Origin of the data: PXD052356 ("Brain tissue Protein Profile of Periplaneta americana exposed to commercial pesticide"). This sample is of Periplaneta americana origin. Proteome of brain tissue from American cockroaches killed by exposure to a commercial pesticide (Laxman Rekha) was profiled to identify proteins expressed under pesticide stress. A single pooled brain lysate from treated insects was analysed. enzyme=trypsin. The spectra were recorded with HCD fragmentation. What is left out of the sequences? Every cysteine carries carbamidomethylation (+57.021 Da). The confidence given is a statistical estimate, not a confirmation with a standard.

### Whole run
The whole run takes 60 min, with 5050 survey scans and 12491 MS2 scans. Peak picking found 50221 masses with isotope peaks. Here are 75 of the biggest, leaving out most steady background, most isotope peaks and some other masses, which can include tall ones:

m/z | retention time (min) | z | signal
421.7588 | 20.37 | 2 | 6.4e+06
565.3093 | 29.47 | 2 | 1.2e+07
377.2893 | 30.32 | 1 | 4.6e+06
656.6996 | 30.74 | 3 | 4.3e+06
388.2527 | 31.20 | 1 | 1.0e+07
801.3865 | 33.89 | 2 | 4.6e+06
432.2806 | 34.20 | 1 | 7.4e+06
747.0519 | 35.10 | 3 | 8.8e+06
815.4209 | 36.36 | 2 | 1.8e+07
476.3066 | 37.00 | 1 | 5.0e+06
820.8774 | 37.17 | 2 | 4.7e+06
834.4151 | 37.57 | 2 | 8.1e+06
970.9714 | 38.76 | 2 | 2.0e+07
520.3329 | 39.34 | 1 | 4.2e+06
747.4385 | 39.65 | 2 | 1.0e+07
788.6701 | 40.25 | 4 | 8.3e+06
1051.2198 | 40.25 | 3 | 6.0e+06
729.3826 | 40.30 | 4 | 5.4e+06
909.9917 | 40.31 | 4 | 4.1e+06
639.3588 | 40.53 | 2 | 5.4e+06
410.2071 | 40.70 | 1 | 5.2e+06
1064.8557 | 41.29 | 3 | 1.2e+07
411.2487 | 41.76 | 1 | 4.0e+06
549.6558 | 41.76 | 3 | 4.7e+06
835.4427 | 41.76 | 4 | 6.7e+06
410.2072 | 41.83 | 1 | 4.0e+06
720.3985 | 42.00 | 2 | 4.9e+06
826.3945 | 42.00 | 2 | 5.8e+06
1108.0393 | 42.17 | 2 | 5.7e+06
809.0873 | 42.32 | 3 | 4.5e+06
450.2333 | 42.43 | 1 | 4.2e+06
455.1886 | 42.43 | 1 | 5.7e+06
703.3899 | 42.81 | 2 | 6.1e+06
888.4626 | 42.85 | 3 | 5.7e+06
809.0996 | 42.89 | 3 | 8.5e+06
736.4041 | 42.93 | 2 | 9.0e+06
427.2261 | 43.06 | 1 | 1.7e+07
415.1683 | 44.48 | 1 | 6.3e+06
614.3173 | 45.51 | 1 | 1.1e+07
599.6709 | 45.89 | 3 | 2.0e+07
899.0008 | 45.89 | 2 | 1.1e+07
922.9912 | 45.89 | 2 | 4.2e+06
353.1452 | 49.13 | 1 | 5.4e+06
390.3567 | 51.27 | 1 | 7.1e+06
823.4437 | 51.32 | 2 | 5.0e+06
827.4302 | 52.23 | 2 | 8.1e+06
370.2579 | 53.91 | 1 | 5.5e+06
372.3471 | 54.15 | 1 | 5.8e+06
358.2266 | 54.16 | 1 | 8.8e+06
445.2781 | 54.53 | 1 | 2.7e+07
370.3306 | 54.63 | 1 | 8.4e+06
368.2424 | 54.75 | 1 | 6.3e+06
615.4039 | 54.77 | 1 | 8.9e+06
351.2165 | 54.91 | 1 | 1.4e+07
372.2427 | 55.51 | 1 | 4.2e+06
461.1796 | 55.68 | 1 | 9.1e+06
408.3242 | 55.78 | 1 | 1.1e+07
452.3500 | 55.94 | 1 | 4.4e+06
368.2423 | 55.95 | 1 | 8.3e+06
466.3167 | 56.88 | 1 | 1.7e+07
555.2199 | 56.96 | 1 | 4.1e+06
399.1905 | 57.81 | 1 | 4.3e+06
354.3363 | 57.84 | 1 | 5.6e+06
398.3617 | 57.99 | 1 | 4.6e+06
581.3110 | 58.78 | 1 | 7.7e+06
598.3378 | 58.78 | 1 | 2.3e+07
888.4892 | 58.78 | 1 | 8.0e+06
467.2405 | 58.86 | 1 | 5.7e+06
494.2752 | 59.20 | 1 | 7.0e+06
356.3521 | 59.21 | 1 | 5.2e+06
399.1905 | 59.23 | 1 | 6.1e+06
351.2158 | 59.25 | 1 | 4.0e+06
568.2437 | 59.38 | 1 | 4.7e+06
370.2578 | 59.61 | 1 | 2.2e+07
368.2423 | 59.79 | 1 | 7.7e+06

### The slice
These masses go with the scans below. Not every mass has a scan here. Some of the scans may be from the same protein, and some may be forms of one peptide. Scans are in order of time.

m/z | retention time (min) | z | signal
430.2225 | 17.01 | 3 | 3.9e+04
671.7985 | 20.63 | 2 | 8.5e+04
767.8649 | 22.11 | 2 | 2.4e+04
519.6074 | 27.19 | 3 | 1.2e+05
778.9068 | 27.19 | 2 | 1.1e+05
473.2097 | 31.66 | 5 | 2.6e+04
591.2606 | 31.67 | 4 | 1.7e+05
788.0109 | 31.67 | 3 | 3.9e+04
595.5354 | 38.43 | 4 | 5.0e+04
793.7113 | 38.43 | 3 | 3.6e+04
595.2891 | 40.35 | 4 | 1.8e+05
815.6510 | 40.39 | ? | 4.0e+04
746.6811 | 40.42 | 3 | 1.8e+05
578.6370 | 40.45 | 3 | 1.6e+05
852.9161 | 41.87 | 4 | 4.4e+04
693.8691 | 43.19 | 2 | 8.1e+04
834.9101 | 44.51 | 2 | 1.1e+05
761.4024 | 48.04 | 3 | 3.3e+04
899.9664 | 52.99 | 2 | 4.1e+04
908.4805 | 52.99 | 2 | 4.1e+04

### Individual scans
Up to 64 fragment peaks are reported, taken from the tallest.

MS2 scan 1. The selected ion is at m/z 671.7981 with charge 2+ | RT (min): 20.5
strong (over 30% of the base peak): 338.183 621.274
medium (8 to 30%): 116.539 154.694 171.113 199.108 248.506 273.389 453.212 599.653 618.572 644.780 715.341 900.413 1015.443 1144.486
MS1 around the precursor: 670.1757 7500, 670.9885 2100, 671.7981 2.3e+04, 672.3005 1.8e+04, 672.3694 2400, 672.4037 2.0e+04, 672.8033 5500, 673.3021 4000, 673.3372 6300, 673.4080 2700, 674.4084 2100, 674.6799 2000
Top candidate: TPEDGQYVDYR
Posterior probability: 0.99
Lower-ranked matches: none in contention
Source protein: Hexamerin (ANN_14361, A0ABQ8SW43)
Matched peaks: a2 = 171.113, b2 = 199.108, y2 = 338.183, y3 = 453.212, y10²⁺ = 621.274, y5 = 715.341, y7 = 900.413, y8 = 1015.443, y9 = 1144.486

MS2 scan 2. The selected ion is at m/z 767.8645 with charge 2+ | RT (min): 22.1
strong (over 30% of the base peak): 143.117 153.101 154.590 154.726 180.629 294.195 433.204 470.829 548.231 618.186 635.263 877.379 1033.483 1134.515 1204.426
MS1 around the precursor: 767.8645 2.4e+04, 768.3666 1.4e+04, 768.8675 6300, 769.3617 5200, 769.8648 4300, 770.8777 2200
Top candidate: AVTETGVELSN(+0.98)EER
Posterior probability: 0.90
Lower-ranked matches: none in contention
Source protein: 14-3-3 domain-containing protein (ANN_08604, A0ABQ8T3C0)
Matched peaks: a2 = 143.117, b2-H2O = 153.101, y3 = 433.204, y4 = 548.231, y5 = 635.263, y7 = 877.379, y9 = 1033.483, y10 = 1134.515

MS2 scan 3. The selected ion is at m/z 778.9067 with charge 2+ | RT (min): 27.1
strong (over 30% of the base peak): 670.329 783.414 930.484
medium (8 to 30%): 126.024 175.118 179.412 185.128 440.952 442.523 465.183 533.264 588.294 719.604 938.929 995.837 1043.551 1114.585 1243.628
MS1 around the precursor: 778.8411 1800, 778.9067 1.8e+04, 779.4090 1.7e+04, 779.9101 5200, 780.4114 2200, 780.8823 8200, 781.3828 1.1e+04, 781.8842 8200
Top candidate: LAEEALFIHGEATR
Posterior probability: 0.99
Lower-ranked matches: none in contention
Source protein: Ferritin (ANN_18295, A0ABQ8SPC1)
Matched peaks: y1 = 175.118, b2 = 185.128, y5 = 533.264, y6 = 670.329, y7 = 783.414, y8 = 930.484, y9 = 1043.551, y10 = 1114.585, y11 = 1243.628

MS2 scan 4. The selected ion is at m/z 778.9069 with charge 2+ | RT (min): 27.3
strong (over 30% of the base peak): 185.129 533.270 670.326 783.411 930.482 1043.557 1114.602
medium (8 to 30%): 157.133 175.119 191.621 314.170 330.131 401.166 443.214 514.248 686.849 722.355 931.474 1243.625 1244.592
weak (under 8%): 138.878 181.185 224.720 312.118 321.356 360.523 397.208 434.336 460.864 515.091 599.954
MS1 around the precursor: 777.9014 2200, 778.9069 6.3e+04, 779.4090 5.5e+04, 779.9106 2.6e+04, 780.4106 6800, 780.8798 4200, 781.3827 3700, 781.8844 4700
Same precursor as scan 3 and at about the same time. The peaks in common include that scan's y1, y5, y6, y7, y8, y9, y10 and y11.
Top candidate: LAEEALFIHGEATR
Posterior probability: 0.99
Lower-ranked matches: none in contention
Source protein: Ferritin (ANN_18295, A0ABQ8SPC1)
Matched peaks: a2 = 157.133, y1 = 175.119, b2 = 185.129, AEE-H2O internal = 312.118, b3 = 314.170, AEE internal = 330.131, AEEA internal = 401.166, b4 = 443.214, b5 = 514.248, y5 = 533.270, y6 = 670.326, y12²⁺ = 686.849, y13²⁺ = 722.355, y7 = 783.411, y8 = 930.482, y9 = 1043.557, y10 = 1114.602, y11 = 1243.625

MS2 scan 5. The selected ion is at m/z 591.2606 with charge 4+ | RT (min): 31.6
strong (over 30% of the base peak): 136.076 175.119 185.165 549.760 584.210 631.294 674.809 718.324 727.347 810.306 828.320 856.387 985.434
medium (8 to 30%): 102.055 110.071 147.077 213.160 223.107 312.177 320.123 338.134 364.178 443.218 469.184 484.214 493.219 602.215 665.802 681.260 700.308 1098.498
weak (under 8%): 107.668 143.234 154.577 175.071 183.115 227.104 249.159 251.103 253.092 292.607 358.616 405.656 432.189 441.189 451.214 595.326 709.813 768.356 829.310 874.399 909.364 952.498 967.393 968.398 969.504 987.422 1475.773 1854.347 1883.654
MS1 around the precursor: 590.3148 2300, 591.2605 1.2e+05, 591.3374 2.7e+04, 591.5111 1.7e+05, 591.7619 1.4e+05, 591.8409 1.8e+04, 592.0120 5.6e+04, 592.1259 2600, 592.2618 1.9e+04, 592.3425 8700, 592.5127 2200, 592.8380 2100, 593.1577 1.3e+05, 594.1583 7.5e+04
Top candidate: EGYHDPEVSSYLEEHFMHR
Posterior probability: 0.99
Lower-ranked matches: none in contention
Source protein: Ferritin (ANN_18295, A0ABQ8SPC1)
Matched peaks: a1 = 102.055, imm. H = 110.071, imm. Y = 136.076, SS-CO internal = 147.077, SS internal = 175.071, y1 = 175.119, SY-CO internal = 223.107, PE internal = 227.104, SY internal = 251.103, HD internal = 253.092, b5-H2O²⁺ = 292.607, y2 = 312.177, SSY-H2O internal = 320.123, SSY internal = 338.134, y5²⁺ = 364.178, b7-H2O²⁺ = 405.656, y3 = 443.218, b4-H2O = 469.184, y7-H2O²⁺ = 484.214, y7²⁺ = 493.219, y8²⁺ = 549.760, b5-H2O = 584.210, b5 = 602.215, y9²⁺ = 631.294, y10-H2O²⁺ = 665.802, y10²⁺ = 674.809, b6-H2O = 681.260, y11-NH3²⁺ = 709.813, y11²⁺ = 718.324, y5 = 727.347, b7-H2O = 810.306, b7 = 828.320, y6 = 856.387, b8-H2O = 909.364, y7-NH3 = 968.398, y7 = 985.434

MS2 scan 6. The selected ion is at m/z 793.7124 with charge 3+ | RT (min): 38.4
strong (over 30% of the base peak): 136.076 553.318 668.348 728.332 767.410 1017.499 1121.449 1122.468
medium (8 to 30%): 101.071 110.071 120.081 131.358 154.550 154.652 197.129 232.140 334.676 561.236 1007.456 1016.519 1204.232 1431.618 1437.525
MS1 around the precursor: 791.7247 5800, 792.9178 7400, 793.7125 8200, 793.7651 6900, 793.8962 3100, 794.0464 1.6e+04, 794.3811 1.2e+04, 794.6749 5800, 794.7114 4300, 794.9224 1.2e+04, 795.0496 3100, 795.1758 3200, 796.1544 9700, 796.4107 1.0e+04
Top candidate: YGAAHEVMFDLQSYVN(+0.98)AHIGR
Posterior probability: 0.90
Lower-ranked matches: none in contention
Source protein: Ferritin (ANN_18295, A0ABQ8SPC1)
Matched peaks: imm. Q = 101.071, imm. H = 110.071, imm. F = 120.081, imm. Y = 136.076, y2 = 232.140, y6²⁺ = 334.676, y5 = 553.318, b10²⁺ = 561.236, y6 = 668.348, b7 = 728.332, y7 = 767.410, y9 = 1017.499, b13-H2O = 1431.618

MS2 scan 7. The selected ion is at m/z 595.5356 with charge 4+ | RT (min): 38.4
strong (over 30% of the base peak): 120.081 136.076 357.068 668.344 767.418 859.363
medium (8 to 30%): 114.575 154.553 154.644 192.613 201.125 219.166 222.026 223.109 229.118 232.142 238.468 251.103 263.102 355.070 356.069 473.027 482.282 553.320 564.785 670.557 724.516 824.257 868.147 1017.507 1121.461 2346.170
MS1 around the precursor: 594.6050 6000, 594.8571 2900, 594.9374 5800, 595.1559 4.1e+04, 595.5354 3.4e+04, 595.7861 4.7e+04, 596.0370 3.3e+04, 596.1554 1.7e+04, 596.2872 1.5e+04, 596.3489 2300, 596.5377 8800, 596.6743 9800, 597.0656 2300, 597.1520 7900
The same neutral mass as scan 6, in a different charge state and at about the same time. Recurring here: scan 6's y2, y5, y6, y7 and y9.
Top candidate: YGAAHEVMFDLQSYVN(+0.98)AHIGR
Posterior probability: 0.90
Lower-ranked matches: none in contention
Source protein: Ferritin (ANN_18295, A0ABQ8SPC1)
Matched peaks: imm. F = 120.081, imm. Y = 136.076, EV-CO internal = 201.125, SY-CO internal = 223.109, EV internal = 229.118, y2 = 232.142, SY internal = 251.103, FD internal = 263.102, y4 = 482.282, y5 = 553.320, y10-NH3²⁺ = 564.785, y6 = 668.344, y7 = 767.418, b8 = 859.363, y9 = 1017.507, b10 = 1121.461

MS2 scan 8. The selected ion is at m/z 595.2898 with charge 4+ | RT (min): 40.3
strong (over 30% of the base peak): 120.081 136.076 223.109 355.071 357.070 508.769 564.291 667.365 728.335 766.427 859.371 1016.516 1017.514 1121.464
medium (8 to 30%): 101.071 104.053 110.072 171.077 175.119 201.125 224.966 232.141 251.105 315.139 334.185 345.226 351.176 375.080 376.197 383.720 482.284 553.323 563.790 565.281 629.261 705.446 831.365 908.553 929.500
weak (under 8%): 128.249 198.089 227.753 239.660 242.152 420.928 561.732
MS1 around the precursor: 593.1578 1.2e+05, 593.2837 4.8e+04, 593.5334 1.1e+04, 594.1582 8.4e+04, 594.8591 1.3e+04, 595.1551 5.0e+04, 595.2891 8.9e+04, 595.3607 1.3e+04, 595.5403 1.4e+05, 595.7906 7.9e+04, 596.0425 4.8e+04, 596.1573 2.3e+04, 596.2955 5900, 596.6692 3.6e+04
Relative to scan 7, the neutral mass is about 0.98 Da lighter. Shared peaks include scan 7's b8, b10, y2, y4 and y5. Shifted by that mass: scan 7's y6 to 667.365, y7 to 766.427, y9 to 1016.516.
Top candidate: YGAAHEVMFDLQSYVNAHIGR
Posterior probability: 0.99
Lower-ranked matches: none in contention
Source protein: Ferritin (ANN_18295, A0ABQ8SPC1)
Matched peaks: imm. Q = 101.071, imm. M = 104.053, imm. H = 110.072, imm. F = 120.081, imm. Y = 136.076, y1 = 175.119, SY-CO internal = 223.109, y2 = 232.141, LQ internal = 242.152, SY internal = 251.105, b6²⁺ = 315.139, y6²⁺ = 334.185, y3 = 345.226, y7²⁺ = 383.720, y4 = 482.284, y9²⁺ = 508.769, y5 = 553.323, y10-H2O²⁺ = 563.790, y10-NH3²⁺ = 564.291, b6 = 629.261, y6 = 667.365, b7 = 728.335, y7 = 766.427, b8 = 859.371, y8 = 929.500, y9 = 1016.516, y9 iso1 = 1017.514, b10 = 1121.464

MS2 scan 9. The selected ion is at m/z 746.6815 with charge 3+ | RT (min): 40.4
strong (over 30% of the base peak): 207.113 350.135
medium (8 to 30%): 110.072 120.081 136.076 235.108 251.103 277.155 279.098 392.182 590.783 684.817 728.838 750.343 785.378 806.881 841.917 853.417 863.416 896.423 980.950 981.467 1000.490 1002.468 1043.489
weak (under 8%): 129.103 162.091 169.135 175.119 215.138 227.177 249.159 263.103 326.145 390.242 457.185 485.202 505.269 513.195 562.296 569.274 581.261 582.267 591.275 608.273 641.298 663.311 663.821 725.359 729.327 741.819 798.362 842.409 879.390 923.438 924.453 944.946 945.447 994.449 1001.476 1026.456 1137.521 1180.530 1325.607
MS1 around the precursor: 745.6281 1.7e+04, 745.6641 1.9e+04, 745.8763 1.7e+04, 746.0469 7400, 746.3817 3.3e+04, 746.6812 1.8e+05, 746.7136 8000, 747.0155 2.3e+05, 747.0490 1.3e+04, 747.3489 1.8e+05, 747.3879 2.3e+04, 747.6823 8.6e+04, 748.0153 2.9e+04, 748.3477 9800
Top candidate: SFDYLLMSTHFGNYEK(+43.01)SR
Posterior probability: 0.40
Lower-ranked matches: another sequence or form (prob. 0.60)
Source protein: Ferritin (ANN_18295, A0ABQ8SPC1), if the peptide is right
Matched peaks: imm. H = 110.072, imm. F = 120.081, imm. Y = 136.076, y1 = 175.119, a2 = 207.113, LL internal = 227.177, b2 = 235.108, YL-CO internal = 249.159, DY-CO internal = 251.103, FD internal = 263.103, YL internal = 277.155, DY internal = 279.098, STH internal = 326.145, b3 = 350.135, YLL internal = 390.242, DYL internal = 392.182, MSTH internal = 457.185, a4 = 485.202, DYLL internal = 505.269, b4 = 513.195, y4 = 562.296, y9-NH3²⁺ = 582.267, y9²⁺ = 590.783, b5-H2O = 608.273, y10²⁺ = 641.298, y11²⁺ = 684.817, y5 = 725.359, y12-NH3²⁺ = 741.819, y12²⁺ = 750.343, y13-NH3²⁺ = 798.362, y13²⁺ = 806.881, y14²⁺ = 863.416, y7-NH3 = 879.390, y7 = 896.423, y15²⁺ = 944.946, y15²⁺ iso1 = 945.447, y16²⁺ = 1002.468, y8-NH3 = 1026.456, y8 = 1043.489

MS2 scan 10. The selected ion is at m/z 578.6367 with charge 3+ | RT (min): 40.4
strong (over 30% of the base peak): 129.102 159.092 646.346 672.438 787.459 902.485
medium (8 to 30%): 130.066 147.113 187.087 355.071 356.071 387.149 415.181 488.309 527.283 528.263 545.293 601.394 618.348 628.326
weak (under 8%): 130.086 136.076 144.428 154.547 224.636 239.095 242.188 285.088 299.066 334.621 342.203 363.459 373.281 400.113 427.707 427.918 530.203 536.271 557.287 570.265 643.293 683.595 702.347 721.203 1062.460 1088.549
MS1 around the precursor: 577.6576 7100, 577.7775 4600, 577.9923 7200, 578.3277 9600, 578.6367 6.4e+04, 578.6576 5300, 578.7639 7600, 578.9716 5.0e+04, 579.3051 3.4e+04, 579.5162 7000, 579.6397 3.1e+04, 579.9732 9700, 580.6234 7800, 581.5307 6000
Top candidate: KLSDTTWDDAIDLIK
Posterior probability: 0.99
Lower-ranked matches: none in contention
Source protein: Ferritin (ANN_18295, A0ABQ8SPC1)
Matched peaks: y1-H2O = 129.102, y1-NH3 = 130.086, y1 = 147.113, imm. W = 159.092, b2 = 242.188, IDL internal = 342.203, y3 = 373.281, DDAI internal = 415.181, y4 = 488.309, b5-H2O = 527.283, b5-NH3 = 528.263, y9-NH3²⁺ = 536.271, b5 = 545.293, y5 = 601.394, a6 = 618.348, b6-H2O = 628.326, b6 = 646.346, y6 = 672.438, y7 = 787.459, y8 = 902.485, y9 = 1088.549

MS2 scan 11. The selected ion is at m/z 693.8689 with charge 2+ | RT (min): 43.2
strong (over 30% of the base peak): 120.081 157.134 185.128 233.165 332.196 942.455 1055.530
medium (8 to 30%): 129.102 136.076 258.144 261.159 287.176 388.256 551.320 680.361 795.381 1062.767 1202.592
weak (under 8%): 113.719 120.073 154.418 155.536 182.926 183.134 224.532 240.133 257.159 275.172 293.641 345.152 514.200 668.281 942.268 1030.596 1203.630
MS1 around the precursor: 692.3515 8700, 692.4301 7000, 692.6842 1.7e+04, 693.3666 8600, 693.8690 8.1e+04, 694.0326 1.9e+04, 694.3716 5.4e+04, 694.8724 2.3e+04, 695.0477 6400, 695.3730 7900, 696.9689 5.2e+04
Top candidate: ALFLFDEYLQK
Posterior probability: 0.99
Lower-ranked matches: none in contention
Source protein: Ferritin (ANN_18295, A0ABQ8SPC1)
Matched peaks: imm. F = 120.081, y1-H2O = 129.102, imm. Y = 136.076, a2 = 157.134, b2 = 185.128, LF-CO internal = 233.165, y2-H2O = 257.159, y2-NH3 = 258.144, LF internal = 261.159, y2 = 275.172, b3 = 332.196, y3 = 388.256, y4 = 551.320, y5 = 680.361, y6 = 795.381, y7 = 942.455, y8 = 1055.530, y9 = 1202.592

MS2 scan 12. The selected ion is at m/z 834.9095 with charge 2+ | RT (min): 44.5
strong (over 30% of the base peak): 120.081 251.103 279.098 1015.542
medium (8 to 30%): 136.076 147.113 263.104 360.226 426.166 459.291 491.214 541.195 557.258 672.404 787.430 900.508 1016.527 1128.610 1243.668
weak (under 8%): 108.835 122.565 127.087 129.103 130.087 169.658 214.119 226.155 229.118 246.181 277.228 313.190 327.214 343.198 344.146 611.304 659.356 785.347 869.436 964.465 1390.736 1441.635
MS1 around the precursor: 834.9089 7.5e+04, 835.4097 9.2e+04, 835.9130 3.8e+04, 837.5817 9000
Top candidate: DYFDIDLDNVVNVK
Posterior probability: 0.99
Lower-ranked matches: none in contention
Source protein: Hexamerin (ANN_14361, A0ABQ8SW43)
Matched peaks: imm. F = 120.081, y1-H2O = 129.103, y1-NH3 = 130.087, imm. Y = 136.076, y1 = 147.113, NV internal = 214.119, DI internal = 229.118, y2 = 246.181, a2 = 251.103, FD internal = 263.104, b2 = 279.098, y3-NH3 = 343.198, DID internal = 344.146, y3 = 360.226, b3 = 426.166, y4 = 459.291, FDID internal = 491.214, b4 = 541.195, y6 = 672.404, y7 = 787.430, y8 = 900.508, y9 = 1015.542, y10 = 1128.610, y11 = 1243.668, y12 = 1390.736

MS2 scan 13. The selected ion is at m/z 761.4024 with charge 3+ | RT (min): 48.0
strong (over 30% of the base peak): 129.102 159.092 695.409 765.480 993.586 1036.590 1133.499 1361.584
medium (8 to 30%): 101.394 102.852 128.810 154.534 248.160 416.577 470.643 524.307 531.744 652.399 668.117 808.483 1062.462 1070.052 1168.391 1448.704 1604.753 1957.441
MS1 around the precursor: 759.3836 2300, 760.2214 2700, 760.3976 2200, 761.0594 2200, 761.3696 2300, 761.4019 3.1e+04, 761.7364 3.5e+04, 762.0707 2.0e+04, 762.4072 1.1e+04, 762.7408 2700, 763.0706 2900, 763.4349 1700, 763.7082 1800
Top candidate: KLSDTTWDDAIDLIK(+43.01)YITK
Posterior probability: 0.40
Lower-ranked matches: another sequence or form (prob. 0.60)
Source protein: Ferritin (ANN_18295, A0ABQ8SPC1), if the peptide is right
Matched peaks: y1-H2O = 129.102, imm. W = 159.092, y2 = 248.160, y4 = 524.307, b9²⁺ = 531.744, y5 = 695.409, y6 = 808.483, y8 = 1036.590, b9 = 1062.462, b10 = 1133.499

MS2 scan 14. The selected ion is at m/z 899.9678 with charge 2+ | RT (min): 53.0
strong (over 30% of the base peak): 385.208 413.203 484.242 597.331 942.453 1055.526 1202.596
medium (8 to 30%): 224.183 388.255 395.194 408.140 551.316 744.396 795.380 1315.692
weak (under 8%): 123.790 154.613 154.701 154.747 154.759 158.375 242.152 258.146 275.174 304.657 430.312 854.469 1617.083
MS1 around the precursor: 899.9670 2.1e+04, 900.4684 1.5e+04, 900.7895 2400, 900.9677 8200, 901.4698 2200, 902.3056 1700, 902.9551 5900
Against scan 11, the neutral mass is about 412.20 Da heavier. Recurring here: scan 11's y2, y3, y4, y6, y7, y8 and y9. Moved by the same mass: scan 11's b2 to 597.331 (b6 here), b3 to 744.396 (b7 here).
Top candidate: (-17.03)-QTSLALFLFDEYLQK
Posterior probability: 0.99
Lower-ranked matches: none in contention
Source protein: Ferritin (ANN_18295, A0ABQ8SPC1)
Matched peaks: LQ internal = 242.152, y2-NH3 = 258.146, y2 = 275.174, a4 = 385.208, y3 = 388.255, b4-H2O = 395.194, DEY internal = 408.140, b4 = 413.203, b5 = 484.242, y4 = 551.316, b6 = 597.331, b7 = 744.396, y6 = 795.380, y7 = 942.453, y8 = 1055.526, y9 = 1202.596, y10 = 1315.692

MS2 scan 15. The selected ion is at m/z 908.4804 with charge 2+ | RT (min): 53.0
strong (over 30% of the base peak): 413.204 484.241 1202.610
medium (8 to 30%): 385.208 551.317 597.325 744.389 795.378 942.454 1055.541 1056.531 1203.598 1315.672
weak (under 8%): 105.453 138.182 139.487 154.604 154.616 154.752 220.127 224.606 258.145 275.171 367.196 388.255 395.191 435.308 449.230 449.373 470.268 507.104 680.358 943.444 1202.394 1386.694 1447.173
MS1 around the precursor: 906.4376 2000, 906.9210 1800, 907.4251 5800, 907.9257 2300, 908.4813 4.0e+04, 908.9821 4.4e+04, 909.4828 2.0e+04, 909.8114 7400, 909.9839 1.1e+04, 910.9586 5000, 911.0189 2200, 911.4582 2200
Against scan 14, the neutral mass is about 17.03 Da heavier. Recurring here: scan 14's y2, y3, y4, y6, y7, y8 and y9.
Top candidate: QTSLALFLFDEYLQK
Posterior probability: 0.99
Lower-ranked matches: none in contention
Source protein: Ferritin (ANN_18295, A0ABQ8SPC1)
Matched peaks: y2-NH3 = 258.145, y2 = 275.171, y3 = 388.255, b4-NH3 = 413.204, b5-NH3 = 484.241, y4 = 551.317, b6-NH3 = 597.325, y5 = 680.358, b7-NH3 = 744.389, y6 = 795.378, y7 = 942.454, y8 = 1055.541, y9 = 1202.610

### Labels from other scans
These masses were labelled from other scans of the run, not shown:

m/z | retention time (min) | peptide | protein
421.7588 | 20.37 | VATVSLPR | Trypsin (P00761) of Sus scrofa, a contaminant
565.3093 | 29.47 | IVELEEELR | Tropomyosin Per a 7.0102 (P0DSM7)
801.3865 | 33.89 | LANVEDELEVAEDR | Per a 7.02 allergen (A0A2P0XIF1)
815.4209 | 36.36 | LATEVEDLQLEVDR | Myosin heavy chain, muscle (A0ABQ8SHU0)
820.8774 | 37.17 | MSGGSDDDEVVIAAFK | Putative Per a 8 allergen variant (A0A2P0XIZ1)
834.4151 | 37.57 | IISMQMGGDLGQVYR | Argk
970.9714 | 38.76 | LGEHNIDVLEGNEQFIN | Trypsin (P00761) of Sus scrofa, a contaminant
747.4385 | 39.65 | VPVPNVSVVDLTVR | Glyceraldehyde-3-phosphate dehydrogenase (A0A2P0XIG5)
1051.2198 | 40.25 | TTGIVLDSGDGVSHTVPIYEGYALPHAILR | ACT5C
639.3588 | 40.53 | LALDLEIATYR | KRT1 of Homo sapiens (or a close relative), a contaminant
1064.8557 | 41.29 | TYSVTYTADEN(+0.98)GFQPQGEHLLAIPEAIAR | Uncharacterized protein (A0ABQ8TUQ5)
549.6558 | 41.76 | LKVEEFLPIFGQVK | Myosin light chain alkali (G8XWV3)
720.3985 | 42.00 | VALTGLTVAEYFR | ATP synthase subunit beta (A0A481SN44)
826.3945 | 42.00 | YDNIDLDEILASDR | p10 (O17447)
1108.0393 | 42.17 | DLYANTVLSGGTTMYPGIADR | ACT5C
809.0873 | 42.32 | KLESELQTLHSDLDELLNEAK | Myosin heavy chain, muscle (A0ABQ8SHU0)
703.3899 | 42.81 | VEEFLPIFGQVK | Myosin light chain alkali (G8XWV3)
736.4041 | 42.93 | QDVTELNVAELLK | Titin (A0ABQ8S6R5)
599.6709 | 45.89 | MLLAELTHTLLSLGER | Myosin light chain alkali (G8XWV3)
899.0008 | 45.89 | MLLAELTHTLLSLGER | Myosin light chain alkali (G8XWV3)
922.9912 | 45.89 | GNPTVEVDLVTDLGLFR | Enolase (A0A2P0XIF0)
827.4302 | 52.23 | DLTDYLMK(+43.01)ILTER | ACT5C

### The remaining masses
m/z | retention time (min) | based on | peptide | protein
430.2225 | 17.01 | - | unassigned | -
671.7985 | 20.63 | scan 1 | TPEDGQYVDYR | Hexamerin (A0ABQ8SW43)
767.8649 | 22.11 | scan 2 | AVTETGVELSN(+0.98)EER | 14-3-3 domain-containing protein (A0ABQ8T3C0)
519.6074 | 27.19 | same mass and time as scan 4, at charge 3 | LAEEALFIHGEATR | Ferritin (A0ABQ8SPC1)
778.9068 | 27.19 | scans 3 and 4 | LAEEALFIHGEATR | Ferritin (A0ABQ8SPC1)
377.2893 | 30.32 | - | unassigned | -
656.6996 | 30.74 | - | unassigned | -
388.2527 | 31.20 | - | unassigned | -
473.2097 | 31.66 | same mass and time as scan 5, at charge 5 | EGYHDPEVSSYLEEHFMHR | Ferritin (A0ABQ8SPC1)
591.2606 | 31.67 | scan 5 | EGYHDPEVSSYLEEHFMHR | Ferritin (A0ABQ8SPC1)
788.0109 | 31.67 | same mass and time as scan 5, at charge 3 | EGYHDPEVSSYLEEHFMHR | Ferritin (A0ABQ8SPC1)
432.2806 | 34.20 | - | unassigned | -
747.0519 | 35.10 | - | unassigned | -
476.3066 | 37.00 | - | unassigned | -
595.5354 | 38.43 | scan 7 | YGAAHEVMFDLQSYVN(+0.98)AHIGR | Ferritin (A0ABQ8SPC1)
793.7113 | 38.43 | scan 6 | YGAAHEVMFDLQSYVN(+0.98)AHIGR | Ferritin (A0ABQ8SPC1)
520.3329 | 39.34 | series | probably an ethoxylated polymer, one of a series 44.026 Da apart in neutral mass | -
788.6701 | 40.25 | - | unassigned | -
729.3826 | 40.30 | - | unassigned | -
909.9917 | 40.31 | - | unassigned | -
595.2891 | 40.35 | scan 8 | YGAAHEVMFDLQSYVNAHIGR | Ferritin (A0ABQ8SPC1)
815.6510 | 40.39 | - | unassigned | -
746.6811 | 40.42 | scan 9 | SFDYLLMSTHFGNYEK(+43.01)SR (only a guess) | Ferritin (A0ABQ8SPC1), if the peptide is right
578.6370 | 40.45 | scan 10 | KLSDTTWDDAIDLIK | Ferritin (A0ABQ8SPC1)
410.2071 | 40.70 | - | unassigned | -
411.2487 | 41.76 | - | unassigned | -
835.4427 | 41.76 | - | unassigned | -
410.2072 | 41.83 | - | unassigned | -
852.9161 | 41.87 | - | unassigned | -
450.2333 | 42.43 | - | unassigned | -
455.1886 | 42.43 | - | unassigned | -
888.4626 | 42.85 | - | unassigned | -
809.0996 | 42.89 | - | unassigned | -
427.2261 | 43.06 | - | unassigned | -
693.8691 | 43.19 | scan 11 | ALFLFDEYLQK | Ferritin (A0ABQ8SPC1)
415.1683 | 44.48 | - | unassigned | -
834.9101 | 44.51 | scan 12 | DYFDIDLDNVVNVK | Hexamerin (A0ABQ8SW43)
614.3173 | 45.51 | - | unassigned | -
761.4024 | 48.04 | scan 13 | KLSDTTWDDAIDLIK(+43.01)YITK (only a guess) | Ferritin (A0ABQ8SPC1), if the peptide is right
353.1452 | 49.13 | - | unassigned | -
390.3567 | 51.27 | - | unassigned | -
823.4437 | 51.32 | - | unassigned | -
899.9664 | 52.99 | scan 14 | (-17.03)-QTSLALFLFDEYLQK | Ferritin (A0ABQ8SPC1)
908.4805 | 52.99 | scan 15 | QTSLALFLFDEYLQK | Ferritin (A0ABQ8SPC1)
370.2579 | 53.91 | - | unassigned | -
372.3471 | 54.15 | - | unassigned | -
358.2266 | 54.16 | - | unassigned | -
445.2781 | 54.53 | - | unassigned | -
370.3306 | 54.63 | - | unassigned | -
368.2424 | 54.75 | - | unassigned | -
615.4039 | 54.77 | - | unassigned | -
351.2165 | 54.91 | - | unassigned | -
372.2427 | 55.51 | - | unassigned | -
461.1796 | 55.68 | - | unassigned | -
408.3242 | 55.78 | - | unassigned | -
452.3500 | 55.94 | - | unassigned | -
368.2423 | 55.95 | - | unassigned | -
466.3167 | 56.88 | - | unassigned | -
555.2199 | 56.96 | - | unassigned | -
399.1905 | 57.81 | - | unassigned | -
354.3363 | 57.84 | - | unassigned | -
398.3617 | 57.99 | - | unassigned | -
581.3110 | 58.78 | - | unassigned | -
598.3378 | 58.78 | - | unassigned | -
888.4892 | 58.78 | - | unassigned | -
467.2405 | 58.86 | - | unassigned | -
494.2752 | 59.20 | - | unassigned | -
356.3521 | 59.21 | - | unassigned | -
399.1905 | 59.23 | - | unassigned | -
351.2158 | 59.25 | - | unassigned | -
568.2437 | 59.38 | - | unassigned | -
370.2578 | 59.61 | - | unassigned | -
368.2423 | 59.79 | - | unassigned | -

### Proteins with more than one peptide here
- Scans 1 and 12: 2 peptides of Hexamerin (ANN_14361, A0ABQ8SW43). These scans cover residues 481-505 of its 715 residues.
- Scans 3, 4, 5, 6, 7, 8, 10, 11, 14 and 15: 6 peptides of Ferritin (ANN_18295, A0ABQ8SPC1). These scans cover residues 24-44, 71-85, 129-142, 145-163 and 187-201 of its 203 residues. Scans 9 and 13 may belong here too.